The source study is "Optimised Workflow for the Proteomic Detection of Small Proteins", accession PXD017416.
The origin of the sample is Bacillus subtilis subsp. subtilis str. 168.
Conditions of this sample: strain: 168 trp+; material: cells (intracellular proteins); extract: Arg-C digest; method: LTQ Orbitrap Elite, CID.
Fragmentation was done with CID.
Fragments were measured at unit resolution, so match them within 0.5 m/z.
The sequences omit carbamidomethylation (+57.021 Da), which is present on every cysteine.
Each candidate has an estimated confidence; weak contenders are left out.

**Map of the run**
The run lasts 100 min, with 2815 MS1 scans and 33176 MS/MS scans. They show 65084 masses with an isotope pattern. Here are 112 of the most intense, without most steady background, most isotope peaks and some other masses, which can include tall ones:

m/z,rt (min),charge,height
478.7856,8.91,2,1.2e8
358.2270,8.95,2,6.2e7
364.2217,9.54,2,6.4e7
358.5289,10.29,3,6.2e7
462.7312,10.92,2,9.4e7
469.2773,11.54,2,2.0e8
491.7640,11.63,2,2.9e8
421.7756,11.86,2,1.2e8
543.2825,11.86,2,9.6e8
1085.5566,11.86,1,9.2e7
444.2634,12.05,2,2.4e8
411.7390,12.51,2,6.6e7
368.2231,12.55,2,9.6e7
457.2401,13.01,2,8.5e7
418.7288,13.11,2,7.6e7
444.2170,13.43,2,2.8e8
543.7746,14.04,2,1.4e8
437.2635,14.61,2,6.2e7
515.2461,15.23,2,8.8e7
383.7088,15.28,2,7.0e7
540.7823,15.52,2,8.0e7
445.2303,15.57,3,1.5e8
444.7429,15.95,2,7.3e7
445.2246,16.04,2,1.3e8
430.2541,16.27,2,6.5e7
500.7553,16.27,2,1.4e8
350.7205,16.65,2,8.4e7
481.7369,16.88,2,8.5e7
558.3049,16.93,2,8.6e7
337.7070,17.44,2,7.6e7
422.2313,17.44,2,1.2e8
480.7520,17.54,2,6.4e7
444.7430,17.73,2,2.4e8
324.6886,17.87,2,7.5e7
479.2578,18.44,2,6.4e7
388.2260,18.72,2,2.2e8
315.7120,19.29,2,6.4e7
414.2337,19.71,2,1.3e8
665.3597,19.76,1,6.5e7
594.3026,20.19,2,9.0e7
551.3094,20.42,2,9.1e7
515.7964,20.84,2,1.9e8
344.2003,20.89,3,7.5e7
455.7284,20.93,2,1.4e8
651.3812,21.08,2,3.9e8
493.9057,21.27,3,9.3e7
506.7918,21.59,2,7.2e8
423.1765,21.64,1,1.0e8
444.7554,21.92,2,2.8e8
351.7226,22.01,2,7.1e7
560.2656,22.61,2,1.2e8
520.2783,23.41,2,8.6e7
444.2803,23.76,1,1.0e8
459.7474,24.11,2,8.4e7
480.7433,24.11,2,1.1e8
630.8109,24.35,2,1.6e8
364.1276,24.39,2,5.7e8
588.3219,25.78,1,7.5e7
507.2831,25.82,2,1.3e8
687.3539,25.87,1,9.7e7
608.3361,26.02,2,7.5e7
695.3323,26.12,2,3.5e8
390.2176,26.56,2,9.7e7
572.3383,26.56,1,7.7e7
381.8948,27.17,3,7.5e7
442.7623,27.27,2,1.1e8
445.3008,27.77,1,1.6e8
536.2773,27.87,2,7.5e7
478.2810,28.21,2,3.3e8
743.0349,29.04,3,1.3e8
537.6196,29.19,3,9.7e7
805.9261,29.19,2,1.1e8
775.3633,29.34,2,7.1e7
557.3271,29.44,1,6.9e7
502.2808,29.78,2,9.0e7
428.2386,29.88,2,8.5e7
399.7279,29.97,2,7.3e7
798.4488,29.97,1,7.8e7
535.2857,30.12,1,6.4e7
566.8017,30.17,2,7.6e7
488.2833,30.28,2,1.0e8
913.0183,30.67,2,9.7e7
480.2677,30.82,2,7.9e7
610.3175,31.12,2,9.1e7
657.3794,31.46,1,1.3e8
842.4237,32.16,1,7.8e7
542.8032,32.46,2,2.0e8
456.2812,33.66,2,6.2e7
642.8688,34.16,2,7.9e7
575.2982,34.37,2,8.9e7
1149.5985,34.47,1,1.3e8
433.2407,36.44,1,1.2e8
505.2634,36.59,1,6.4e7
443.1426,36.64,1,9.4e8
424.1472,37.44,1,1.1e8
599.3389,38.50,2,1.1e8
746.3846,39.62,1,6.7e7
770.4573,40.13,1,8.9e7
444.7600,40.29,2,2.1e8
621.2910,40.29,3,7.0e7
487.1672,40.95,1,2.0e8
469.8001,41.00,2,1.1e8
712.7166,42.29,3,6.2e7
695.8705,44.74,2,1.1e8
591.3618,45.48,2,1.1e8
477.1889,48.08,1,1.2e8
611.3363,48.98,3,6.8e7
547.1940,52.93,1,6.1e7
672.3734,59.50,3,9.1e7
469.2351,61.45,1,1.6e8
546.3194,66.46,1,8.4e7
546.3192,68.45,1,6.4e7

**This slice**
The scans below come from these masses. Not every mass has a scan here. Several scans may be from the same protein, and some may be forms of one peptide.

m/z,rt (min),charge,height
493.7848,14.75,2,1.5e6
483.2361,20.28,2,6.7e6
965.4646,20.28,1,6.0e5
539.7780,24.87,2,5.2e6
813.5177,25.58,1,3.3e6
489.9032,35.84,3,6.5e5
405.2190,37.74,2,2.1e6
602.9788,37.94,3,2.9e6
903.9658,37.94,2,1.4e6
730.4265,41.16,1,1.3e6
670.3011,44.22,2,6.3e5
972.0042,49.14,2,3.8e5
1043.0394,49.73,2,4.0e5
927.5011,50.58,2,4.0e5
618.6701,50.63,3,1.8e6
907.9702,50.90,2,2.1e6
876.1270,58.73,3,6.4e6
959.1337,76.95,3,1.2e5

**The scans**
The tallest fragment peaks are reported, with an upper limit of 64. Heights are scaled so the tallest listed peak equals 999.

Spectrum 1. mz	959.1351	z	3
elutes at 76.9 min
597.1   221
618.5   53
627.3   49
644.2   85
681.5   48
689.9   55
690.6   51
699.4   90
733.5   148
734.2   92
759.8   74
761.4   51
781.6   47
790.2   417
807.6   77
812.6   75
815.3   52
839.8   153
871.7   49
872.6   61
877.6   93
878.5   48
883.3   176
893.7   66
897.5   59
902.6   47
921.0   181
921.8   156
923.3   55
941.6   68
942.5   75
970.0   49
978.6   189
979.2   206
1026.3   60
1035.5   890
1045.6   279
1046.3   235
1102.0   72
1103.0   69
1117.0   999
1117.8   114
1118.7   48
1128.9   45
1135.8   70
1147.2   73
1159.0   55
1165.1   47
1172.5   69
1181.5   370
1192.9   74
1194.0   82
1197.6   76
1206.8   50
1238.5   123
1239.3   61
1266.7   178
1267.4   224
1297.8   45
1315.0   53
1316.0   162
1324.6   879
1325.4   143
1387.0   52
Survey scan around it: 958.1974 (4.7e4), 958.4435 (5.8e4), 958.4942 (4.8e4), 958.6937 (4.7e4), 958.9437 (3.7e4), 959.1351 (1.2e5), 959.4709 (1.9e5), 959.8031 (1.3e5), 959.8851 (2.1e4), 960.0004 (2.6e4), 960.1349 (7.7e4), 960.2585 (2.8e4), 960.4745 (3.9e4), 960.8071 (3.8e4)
Fragment matches: 699.4 = y6; 812.6 = y7; 1135.8 = y10; 597.1 = y11++; 689.9 = y12++; 733.5 = y13++; 790.2 = y14++; 839.8 = y15++; 978.6 = y17++; 1117.0 = y19++; 1181.5 = y20++; 1238.5 = y21++; 1266.7 = y22++; 1324.6 = y23++; 883.3 = y23+++; 644.2 = b6; 627.3 = b6-NH3; 921.0 = y16++ or y24+++; 1035.5 = b9 or y18++
Peptide candidates: {"DIDGNEYIDYVLSWGPLILGHTNDR": "99%"}

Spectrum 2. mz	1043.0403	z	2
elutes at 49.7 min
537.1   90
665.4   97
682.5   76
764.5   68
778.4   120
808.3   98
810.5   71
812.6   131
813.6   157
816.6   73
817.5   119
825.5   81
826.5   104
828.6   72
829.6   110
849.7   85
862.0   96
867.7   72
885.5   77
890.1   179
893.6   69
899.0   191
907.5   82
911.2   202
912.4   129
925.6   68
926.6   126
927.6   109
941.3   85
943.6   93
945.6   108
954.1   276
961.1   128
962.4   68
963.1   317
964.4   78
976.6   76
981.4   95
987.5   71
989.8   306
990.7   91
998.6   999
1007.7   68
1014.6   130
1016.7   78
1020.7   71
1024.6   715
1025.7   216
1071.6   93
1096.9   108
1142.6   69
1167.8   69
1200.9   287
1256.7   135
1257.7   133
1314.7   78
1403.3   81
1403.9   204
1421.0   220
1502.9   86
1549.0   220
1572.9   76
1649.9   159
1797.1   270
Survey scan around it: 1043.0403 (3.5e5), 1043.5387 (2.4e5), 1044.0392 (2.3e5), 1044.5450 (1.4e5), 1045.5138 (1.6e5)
Fragment matches: 665.4 = y6; 828.6 = y7; 885.5 = y8; 1014.6 = y9; 1142.6 = y10; 1256.7 = y11; 1403.9 = y12; 1502.9 = y13; 682.5 = b6; 829.6 = b7; 943.6 = b8; 1071.6 = b9; 1200.9 = b10; 1421.0 = b12; 1549.0 = b13; 1649.9 = b14; 1797.1 = b15; 963.1 = b16++; 998.6 = b17++; 810.5 = y7-H2O; 867.7 = y8-H2O; 812.6 = b7-NH3; 925.6 = b8-H2O; 926.6 = b8-NH3; 989.8 = b17-H2O++
Peptide candidates: {"ILLNEVFNKEGYQTFQAA": "99%"}

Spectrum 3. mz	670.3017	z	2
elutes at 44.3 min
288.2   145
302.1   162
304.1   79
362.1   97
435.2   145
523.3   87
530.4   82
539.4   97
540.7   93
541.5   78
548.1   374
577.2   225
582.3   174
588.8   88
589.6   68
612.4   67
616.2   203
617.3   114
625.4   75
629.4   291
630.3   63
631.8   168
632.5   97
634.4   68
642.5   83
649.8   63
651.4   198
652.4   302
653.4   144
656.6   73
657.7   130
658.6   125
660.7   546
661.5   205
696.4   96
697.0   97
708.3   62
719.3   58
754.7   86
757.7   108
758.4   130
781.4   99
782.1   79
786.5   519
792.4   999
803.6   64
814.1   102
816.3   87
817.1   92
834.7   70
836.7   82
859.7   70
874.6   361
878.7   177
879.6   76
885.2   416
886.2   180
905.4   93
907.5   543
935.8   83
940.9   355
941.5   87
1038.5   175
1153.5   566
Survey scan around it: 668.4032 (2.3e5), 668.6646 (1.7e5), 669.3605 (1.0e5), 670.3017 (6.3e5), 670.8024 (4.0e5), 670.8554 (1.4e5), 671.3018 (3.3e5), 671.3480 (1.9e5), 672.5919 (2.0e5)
Fragment matches: 304.1 = y2; 435.2 = y3; 582.3 = y4; 792.4 = y6; 907.5 = y7; 1038.5 = y8; 1153.5 = y9; 577.2 = y9++; 302.1 = b3; 548.1 = b5; 758.4 = b7; 905.4 = b8; 661.5 = precursor-H2O++
Peptide candidates: {"SVDMDPIFMER": "99%"}

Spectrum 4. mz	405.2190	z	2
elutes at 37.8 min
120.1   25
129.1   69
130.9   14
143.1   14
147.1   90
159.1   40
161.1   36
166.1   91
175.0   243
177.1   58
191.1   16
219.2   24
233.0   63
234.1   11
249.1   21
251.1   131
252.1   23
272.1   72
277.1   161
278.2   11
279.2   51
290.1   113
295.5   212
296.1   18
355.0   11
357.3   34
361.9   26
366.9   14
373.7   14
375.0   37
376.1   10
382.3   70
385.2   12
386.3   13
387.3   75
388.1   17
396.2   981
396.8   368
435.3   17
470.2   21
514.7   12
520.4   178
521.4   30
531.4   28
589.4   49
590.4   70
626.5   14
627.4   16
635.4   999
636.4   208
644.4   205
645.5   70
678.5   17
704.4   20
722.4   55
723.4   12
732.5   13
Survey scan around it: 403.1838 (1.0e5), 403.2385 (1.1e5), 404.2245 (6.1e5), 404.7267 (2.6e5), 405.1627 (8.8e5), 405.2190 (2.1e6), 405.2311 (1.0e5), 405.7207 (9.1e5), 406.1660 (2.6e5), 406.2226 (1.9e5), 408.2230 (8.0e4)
Fragment matches: 166.1 = y1; 279.2 = y2; 520.4 = y4; 635.4 = y5; 722.4 = y6; 175.0 = b2; 290.1 = b3; 531.4 = b5; 644.4 = b6; 704.4 = y6-H2O; 272.1 = b3-H2O; 147.1 = a2; 396.2 = precursor-H2O++; 120.1 = immonium F; 521.4 = y4 isotope; 636.4 = y5 isotope; 645.5 = b6 isotope; 723.4 = y6 isotope
Peptide candidates: {"SSDLKLF": "90%"}

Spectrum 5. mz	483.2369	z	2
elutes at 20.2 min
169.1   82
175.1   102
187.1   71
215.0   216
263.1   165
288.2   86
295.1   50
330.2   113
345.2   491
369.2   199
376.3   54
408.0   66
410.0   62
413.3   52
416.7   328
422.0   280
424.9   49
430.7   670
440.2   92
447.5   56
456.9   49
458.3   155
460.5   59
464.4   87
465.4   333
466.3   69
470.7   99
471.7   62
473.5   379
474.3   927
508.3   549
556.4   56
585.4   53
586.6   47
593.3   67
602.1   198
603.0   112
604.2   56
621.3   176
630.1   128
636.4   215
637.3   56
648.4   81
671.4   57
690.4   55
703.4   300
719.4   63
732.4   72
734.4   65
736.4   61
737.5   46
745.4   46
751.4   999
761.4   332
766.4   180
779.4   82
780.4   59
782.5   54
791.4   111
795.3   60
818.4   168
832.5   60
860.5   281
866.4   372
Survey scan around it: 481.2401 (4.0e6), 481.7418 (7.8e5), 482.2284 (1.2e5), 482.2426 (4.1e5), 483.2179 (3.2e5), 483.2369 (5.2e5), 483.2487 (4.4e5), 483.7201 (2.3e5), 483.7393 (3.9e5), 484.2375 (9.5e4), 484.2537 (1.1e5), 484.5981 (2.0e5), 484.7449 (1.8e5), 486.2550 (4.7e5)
Fragment matches: 175.1 = y1; 288.2 = y2; 345.2 = y3; 508.3 = y4; 636.4 = y5; 751.4 = y6; 376.3 = y6++; 866.4 = y7; 215.0 = b2; 330.2 = b3; 458.3 = b4; 621.3 = b5; 791.4 = b7; 734.4 = y6-NH3; 440.2 = b4-H2O; 187.1 = a2; 593.3 = a5; 474.3 = precursor-H2O++; 637.3 = y5 isotope
Peptide candidates: {"VDDQYGIR": "99%"}

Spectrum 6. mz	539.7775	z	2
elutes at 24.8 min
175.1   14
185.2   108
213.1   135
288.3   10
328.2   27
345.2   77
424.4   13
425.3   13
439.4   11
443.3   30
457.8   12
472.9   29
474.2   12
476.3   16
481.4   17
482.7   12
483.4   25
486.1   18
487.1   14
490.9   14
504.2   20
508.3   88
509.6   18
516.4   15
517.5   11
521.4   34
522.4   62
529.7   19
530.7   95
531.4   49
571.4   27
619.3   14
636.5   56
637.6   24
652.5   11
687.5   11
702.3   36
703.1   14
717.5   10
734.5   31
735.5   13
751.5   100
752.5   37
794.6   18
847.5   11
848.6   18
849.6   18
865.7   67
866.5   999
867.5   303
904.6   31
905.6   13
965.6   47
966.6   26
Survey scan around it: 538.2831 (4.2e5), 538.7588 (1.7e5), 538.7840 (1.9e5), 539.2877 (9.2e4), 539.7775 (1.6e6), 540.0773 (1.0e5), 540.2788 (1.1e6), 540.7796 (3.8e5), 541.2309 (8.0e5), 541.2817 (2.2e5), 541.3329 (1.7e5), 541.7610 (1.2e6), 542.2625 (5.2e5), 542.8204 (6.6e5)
Compared with scan 5, this peptide measures about 113.08 Da heavier. Recurring here: scan 5's y3, y4, y5, y6 and y7. Moved by the same mass: that scan's b2 to 328.2 (b3 here), b3 to 443.3 (b4 here), b4 to 571.4 (b5 here), b7 to 904.6 (b8 here).
Fragment matches: 345.2 = y3; 508.3 = y4; 636.5 = y5; 751.5 = y6; 866.5 = y7; 965.6 = y8; 483.4 = y8++; 213.1 = b2; 328.2 = b3; 443.3 = b4; 571.4 = b5; 904.6 = b8; 185.2 = a2; 530.7 = precursor-H2O++; 637.6 = y5 isotope; 752.5 = y6 isotope; 867.5 = y7 isotope; 905.6 = b8 isotope; 966.6 = y8 isotope
Peptide candidates: {"IVDDQYGIR": "99%"}

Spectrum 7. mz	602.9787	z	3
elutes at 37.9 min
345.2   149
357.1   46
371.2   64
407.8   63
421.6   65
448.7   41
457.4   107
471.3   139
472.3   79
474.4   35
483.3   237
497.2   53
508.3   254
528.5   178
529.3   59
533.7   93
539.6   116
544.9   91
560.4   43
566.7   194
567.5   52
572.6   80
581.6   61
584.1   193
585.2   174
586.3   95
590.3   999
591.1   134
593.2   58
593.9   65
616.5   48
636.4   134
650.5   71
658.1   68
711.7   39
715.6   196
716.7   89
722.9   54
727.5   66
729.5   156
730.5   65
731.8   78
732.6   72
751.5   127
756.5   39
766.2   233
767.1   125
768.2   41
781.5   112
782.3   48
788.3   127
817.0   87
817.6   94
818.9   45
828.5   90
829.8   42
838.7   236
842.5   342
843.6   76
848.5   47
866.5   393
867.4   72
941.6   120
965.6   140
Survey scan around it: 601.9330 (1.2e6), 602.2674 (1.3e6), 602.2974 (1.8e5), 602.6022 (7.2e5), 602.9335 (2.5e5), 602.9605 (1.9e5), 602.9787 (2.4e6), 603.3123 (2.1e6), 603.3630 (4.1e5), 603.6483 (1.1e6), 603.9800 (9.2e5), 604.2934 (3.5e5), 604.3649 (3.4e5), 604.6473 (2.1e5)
Relative to scan 6, this peptide measures about 728.37 Da heavier. Shared peaks include scan 6's y3, y4, y5, y6, y7, y8 and y8++. Shifted by that mass: that scan's b2 to 941.6 (b8 here).
Fragment matches: 345.2 = y3; 508.3 = y4; 636.4 = y5; 751.5 = y6; 866.5 = y7; 965.6 = y8; 483.3 = y8++; 781.5 = y13++; 838.7 = y14++; 616.5 = b5; 729.5 = b6; 842.5 = b7; 941.6 = b8; 471.3 = b8++; 650.5 = b11++; 817.0 = b14++; 848.5 = y7-H2O; 730.5 = b6 isotope; 843.6 = b7 isotope; 867.4 = y7 isotope
Peptide candidates: {"MNEKILIVDDQYGIR": "90%"}

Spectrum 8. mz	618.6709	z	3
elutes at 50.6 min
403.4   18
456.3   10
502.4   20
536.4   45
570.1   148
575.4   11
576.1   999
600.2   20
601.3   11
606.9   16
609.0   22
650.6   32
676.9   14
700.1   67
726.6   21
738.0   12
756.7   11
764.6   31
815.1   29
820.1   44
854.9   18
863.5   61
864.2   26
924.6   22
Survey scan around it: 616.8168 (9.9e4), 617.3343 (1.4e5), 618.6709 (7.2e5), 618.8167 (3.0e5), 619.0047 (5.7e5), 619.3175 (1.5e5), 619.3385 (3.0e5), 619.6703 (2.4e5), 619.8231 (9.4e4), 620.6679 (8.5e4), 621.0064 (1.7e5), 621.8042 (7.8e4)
Fragment matches: 650.6 = y11++; 700.1 = y12++; 764.6 = y13++; 815.1 = y14++; 863.5 = y15++; 576.1 = y15+++; 570.1 = y15-H2O+++
Peptide candidates: {"GAPTEVENELAKLVIDR": "90%"}

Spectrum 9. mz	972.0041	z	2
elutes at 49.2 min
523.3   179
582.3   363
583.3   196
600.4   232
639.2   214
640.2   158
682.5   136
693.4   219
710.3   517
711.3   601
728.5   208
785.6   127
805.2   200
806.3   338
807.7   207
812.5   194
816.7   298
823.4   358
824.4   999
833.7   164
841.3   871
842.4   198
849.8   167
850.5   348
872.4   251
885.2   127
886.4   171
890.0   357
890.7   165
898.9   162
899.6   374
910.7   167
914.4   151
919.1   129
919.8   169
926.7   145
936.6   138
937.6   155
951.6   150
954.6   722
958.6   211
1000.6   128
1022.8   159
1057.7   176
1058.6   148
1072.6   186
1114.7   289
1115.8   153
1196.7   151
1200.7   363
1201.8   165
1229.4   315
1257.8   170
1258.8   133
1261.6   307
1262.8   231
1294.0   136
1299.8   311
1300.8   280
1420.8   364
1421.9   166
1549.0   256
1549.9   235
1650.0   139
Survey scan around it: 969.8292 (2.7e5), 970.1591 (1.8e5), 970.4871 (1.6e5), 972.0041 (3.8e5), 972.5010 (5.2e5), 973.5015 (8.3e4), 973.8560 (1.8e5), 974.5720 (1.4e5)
Against scan 2, this peptide measures about 142.07 Da lighter. The peaks in common include that scan's b6, b10, b12, b13 and b14. Shifted by that mass: that scan's y6 to 523.3 (y4 here), y9 to 872.4 (y7 here), y10 to 1000.6 (y8 here), y11 to 1114.7 (y9 here), y12 to 1261.6 (y10 here).
Fragment matches: 523.3 = y4; 872.4 = y7; 1000.6 = y8; 1114.7 = y9; 1261.6 = y10; 682.5 = b6; 1200.7 = b10; 1257.8 = b11; 1420.8 = b12; 1549.0 = b13; 1650.0 = b14; 812.5 = b7-NH3; 1115.8 = y9 isotope; 1201.8 = b10 isotope; 1258.8 = b11 isotope; 1262.8 = y10 isotope; 1421.9 = b12 isotope; 1549.9 = b13 isotope
Peptide candidates: {"ILLNEVFNKEGYQTFQ": "99%"}

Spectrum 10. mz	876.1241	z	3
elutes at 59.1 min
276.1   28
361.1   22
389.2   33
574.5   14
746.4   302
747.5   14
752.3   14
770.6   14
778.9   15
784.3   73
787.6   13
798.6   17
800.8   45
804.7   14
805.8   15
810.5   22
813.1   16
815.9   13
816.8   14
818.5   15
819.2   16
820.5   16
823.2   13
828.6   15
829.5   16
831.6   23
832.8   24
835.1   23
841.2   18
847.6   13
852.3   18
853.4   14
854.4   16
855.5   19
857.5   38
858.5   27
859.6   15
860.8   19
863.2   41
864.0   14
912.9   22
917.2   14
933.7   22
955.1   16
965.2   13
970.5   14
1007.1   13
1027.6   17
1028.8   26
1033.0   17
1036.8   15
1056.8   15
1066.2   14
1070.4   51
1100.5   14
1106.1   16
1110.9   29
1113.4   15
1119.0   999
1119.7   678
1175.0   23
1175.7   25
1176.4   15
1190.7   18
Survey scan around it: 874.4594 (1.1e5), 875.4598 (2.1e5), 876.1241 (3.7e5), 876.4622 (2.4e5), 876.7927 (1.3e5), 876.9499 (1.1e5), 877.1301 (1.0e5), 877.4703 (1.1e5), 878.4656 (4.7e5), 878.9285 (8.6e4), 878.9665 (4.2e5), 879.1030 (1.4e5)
Fragment matches: no assignments
Peptide candidates: not identified

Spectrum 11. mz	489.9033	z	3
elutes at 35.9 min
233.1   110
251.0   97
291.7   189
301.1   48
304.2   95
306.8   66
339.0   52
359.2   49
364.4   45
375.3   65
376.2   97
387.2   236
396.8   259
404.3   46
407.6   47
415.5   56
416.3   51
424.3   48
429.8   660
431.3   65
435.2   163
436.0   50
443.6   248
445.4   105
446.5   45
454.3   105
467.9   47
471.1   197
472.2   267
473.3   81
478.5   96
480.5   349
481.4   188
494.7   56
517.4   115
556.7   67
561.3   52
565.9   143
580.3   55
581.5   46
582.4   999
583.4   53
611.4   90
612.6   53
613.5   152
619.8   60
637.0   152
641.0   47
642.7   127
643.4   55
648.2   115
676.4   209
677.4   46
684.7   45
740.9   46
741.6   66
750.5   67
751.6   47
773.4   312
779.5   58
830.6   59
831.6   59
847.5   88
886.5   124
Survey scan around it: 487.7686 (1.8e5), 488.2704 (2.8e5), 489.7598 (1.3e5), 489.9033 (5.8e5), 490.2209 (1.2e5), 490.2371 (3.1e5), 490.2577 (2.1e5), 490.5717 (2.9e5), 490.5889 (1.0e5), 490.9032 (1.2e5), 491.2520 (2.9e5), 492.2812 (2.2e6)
Against scan 3, this peptide measures about 128.10 Da heavier. Shared peaks include that scan's y2, y3 and y4. Moved by the same mass: scan 3's b5 to 676.4 (b6 here), b7 to 886.5 (b8 here).
Fragment matches: 304.2 = y2; 435.2 = y3; 582.4 = y4; 291.7 = y4++; 396.8 = y6++; 454.3 = y7++; 561.3 = b5; 676.4 = b6; 773.4 = b7; 387.2 = b7++; 886.5 = b8; 517.4 = b9++; 445.4 = y7-H2O++; 436.0 = y3 isotope; 583.4 = y4 isotope
Peptide candidates: {"KSVDMDPIFMER": "99%"}

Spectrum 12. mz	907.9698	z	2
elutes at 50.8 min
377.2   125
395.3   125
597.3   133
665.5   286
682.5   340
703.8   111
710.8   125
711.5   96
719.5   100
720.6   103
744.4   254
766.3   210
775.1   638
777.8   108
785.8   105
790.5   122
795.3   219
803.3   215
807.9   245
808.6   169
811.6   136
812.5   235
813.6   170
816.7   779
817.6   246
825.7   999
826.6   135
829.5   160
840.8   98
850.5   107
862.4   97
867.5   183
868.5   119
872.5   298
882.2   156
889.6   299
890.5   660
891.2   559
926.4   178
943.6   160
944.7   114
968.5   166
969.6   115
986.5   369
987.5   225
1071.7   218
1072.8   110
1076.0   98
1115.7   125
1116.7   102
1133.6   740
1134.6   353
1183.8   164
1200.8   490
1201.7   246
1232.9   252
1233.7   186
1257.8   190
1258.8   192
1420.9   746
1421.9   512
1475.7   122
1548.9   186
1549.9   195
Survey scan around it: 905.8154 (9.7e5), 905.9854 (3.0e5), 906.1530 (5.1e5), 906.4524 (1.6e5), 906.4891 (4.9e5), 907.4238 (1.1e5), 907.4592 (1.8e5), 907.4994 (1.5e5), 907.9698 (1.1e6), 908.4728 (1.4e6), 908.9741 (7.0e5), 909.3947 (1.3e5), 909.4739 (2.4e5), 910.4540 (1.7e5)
Relative to scan 9, the neutral mass is about 128.07 Da lighter. The peaks in common include scan 9's b6, b10, b11, b12 and b13. Moved by the same mass: scan 9's y4 to 395.3 (y3 here), y7 to 744.4 (y6 here), y8 to 872.5 (y7 here), y9 to 986.5 (y8 here), y10 to 1133.6 (y9 here).
Fragment matches: 395.3 = y3; 744.4 = y6; 872.5 = y7; 986.5 = y8; 1133.6 = y9; 1475.7 = y12; 682.5 = b6; 829.5 = b7; 943.6 = b8; 1071.7 = b9; 1200.8 = b10; 1257.8 = b11; 1420.9 = b12; 1548.9 = b13; 775.1 = b13++; 825.7 = b14++; 968.5 = y8-H2O; 665.5 = b6-NH3; 811.6 = b7-H2O; 812.5 = b7-NH3; 1183.8 = b10-NH3; 944.7 = b8 isotope; 969.6 = y8-H2O isotope; 987.5 = y8 isotope; 1072.8 = b9 isotope; 1134.6 = y9 isotope; 1201.7 = b10 isotope; 1421.9 = b12 isotope; 1549.9 = b13 isotope
Peptide candidates: {"ILLNEVFNKEGYQTF": "99%"}

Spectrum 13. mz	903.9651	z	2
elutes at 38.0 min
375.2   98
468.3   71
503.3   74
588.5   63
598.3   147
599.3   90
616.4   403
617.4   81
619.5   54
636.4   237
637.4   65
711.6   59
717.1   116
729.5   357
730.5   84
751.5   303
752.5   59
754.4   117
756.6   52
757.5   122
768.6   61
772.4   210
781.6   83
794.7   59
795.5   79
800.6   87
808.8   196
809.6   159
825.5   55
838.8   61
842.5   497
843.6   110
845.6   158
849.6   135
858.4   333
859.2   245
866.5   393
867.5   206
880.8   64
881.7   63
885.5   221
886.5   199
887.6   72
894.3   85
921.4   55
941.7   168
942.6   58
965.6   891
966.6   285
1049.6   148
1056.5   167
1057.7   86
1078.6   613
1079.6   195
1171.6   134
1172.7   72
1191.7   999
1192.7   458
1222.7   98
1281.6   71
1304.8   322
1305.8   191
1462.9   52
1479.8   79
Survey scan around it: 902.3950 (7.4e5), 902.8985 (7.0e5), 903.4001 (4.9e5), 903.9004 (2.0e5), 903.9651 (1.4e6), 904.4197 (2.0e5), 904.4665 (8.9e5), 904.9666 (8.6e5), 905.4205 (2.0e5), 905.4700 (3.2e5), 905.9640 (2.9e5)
The same neutral mass as scan 7, in a different charge state and at about the same time. Shared peaks include scan 7's b6, b7, b8, y5, y6, y7, y8 and y13++.
Fragment matches: 636.4 = y5; 751.5 = y6; 866.5 = y7; 965.6 = y8; 1078.6 = y9; 1191.7 = y10; 1304.8 = y11; 717.1 = y12++; 781.6 = y13++; 375.2 = b3; 503.3 = b4; 616.4 = b5; 729.5 = b6; 842.5 = b7; 941.7 = b8; 1056.5 = b9; 1171.6 = b10; 1462.9 = b12; 619.5 = y5-NH3; 598.3 = b5-H2O; 711.6 = b6-H2O; 825.5 = b7-NH3; 1281.6 = b11-H2O; 588.5 = a5; 617.4 = b5 isotope; 637.4 = y5 isotope; 730.5 = b6 isotope; 752.5 = y6 isotope; 843.6 = b7 isotope; 867.5 = y7 isotope; 942.6 = b8 isotope; 966.6 = y8 isotope; 1057.7 = b9 isotope; 1079.6 = y9 isotope; 1172.7 = b10 isotope; 1192.7 = y10 isotope; 1305.8 = y11 isotope
Peptide candidates: {"MNEKILIVDDQYGIR": "99%"}

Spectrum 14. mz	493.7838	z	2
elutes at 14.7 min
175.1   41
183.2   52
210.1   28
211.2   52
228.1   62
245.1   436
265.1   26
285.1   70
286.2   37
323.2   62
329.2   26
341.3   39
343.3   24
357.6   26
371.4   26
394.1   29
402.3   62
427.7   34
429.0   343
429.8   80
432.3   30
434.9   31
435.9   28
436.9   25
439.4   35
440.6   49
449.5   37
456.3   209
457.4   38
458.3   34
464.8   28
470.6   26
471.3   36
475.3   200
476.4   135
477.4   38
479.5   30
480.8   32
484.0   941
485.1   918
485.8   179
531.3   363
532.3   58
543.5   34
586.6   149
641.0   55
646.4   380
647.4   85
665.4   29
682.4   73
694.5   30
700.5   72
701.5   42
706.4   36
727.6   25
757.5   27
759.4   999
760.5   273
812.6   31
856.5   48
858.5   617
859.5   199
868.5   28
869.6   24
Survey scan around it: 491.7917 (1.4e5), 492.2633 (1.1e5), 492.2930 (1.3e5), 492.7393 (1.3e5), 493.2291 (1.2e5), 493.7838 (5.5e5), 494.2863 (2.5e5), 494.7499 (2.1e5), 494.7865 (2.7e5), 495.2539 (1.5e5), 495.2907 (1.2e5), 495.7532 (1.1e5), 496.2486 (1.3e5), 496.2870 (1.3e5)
Fragment matches: 175.1 = y1; 402.3 = y3; 531.3 = y4; 646.4 = y5; 759.4 = y6; 858.5 = y7; 228.1 = b2; 341.3 = b3; 456.3 = b4; 812.6 = b7; 210.1 = b2-H2O; 211.2 = b2-NH3; 323.2 = b3-H2O; 439.4 = b4-NH3; 682.4 = b6-NH3; 457.4 = b4 isotope; 532.3 = y4 isotope; 647.4 = y5 isotope; 760.5 = y6 isotope; 859.5 = y7 isotope
Peptide candidates: {"KVIDENIR": "99%"}

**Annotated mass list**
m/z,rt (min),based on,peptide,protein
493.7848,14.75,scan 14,KVIDENIR,spo0F
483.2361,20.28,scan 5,VDDQYGIR,spo0F
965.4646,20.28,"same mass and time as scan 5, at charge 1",VDDQYGIR,spo0F
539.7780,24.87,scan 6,IVDDQYGIR,spo0F
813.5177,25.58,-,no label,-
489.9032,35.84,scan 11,KSVDMDPIFMER,hemL
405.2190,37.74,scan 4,SSDLKLF,hemL
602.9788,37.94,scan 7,MNEKILIVDDQYGIR,spo0F
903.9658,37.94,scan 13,MNEKILIVDDQYGIR,spo0F
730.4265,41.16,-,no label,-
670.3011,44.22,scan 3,SVDMDPIFMER,hemL
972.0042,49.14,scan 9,ILLNEVFNKEGYQTFQ,spo0F
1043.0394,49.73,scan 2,ILLNEVFNKEGYQTFQAA,spo0F
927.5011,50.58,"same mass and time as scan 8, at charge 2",GAPTEVENELAKLVIDR,hemL
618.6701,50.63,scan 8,GAPTEVENELAKLVIDR,hemL
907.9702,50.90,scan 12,ILLNEVFNKEGYQTF,spo0F
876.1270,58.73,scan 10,no label,-
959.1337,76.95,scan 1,DIDGNEYIDYVLSWGPLILGHTNDR,hemL

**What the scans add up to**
- Scans 1, 3, 4, 8 and 11: 5 peptides of Glutamate-1-semialdehyde 2,1-aminomutase (hemL, P30949). These scans cover residues 30-41, 49-73, 89-105 and 374-380 of its 430 residues.
- Scans 2, 5, 6, 7, 9, 12, 13 and 14: 7 peptides of Sporulation initiation phosphotransferase F (spo0F, P06628). These scans cover residues 2-34 and 70-77 of its 124 residues.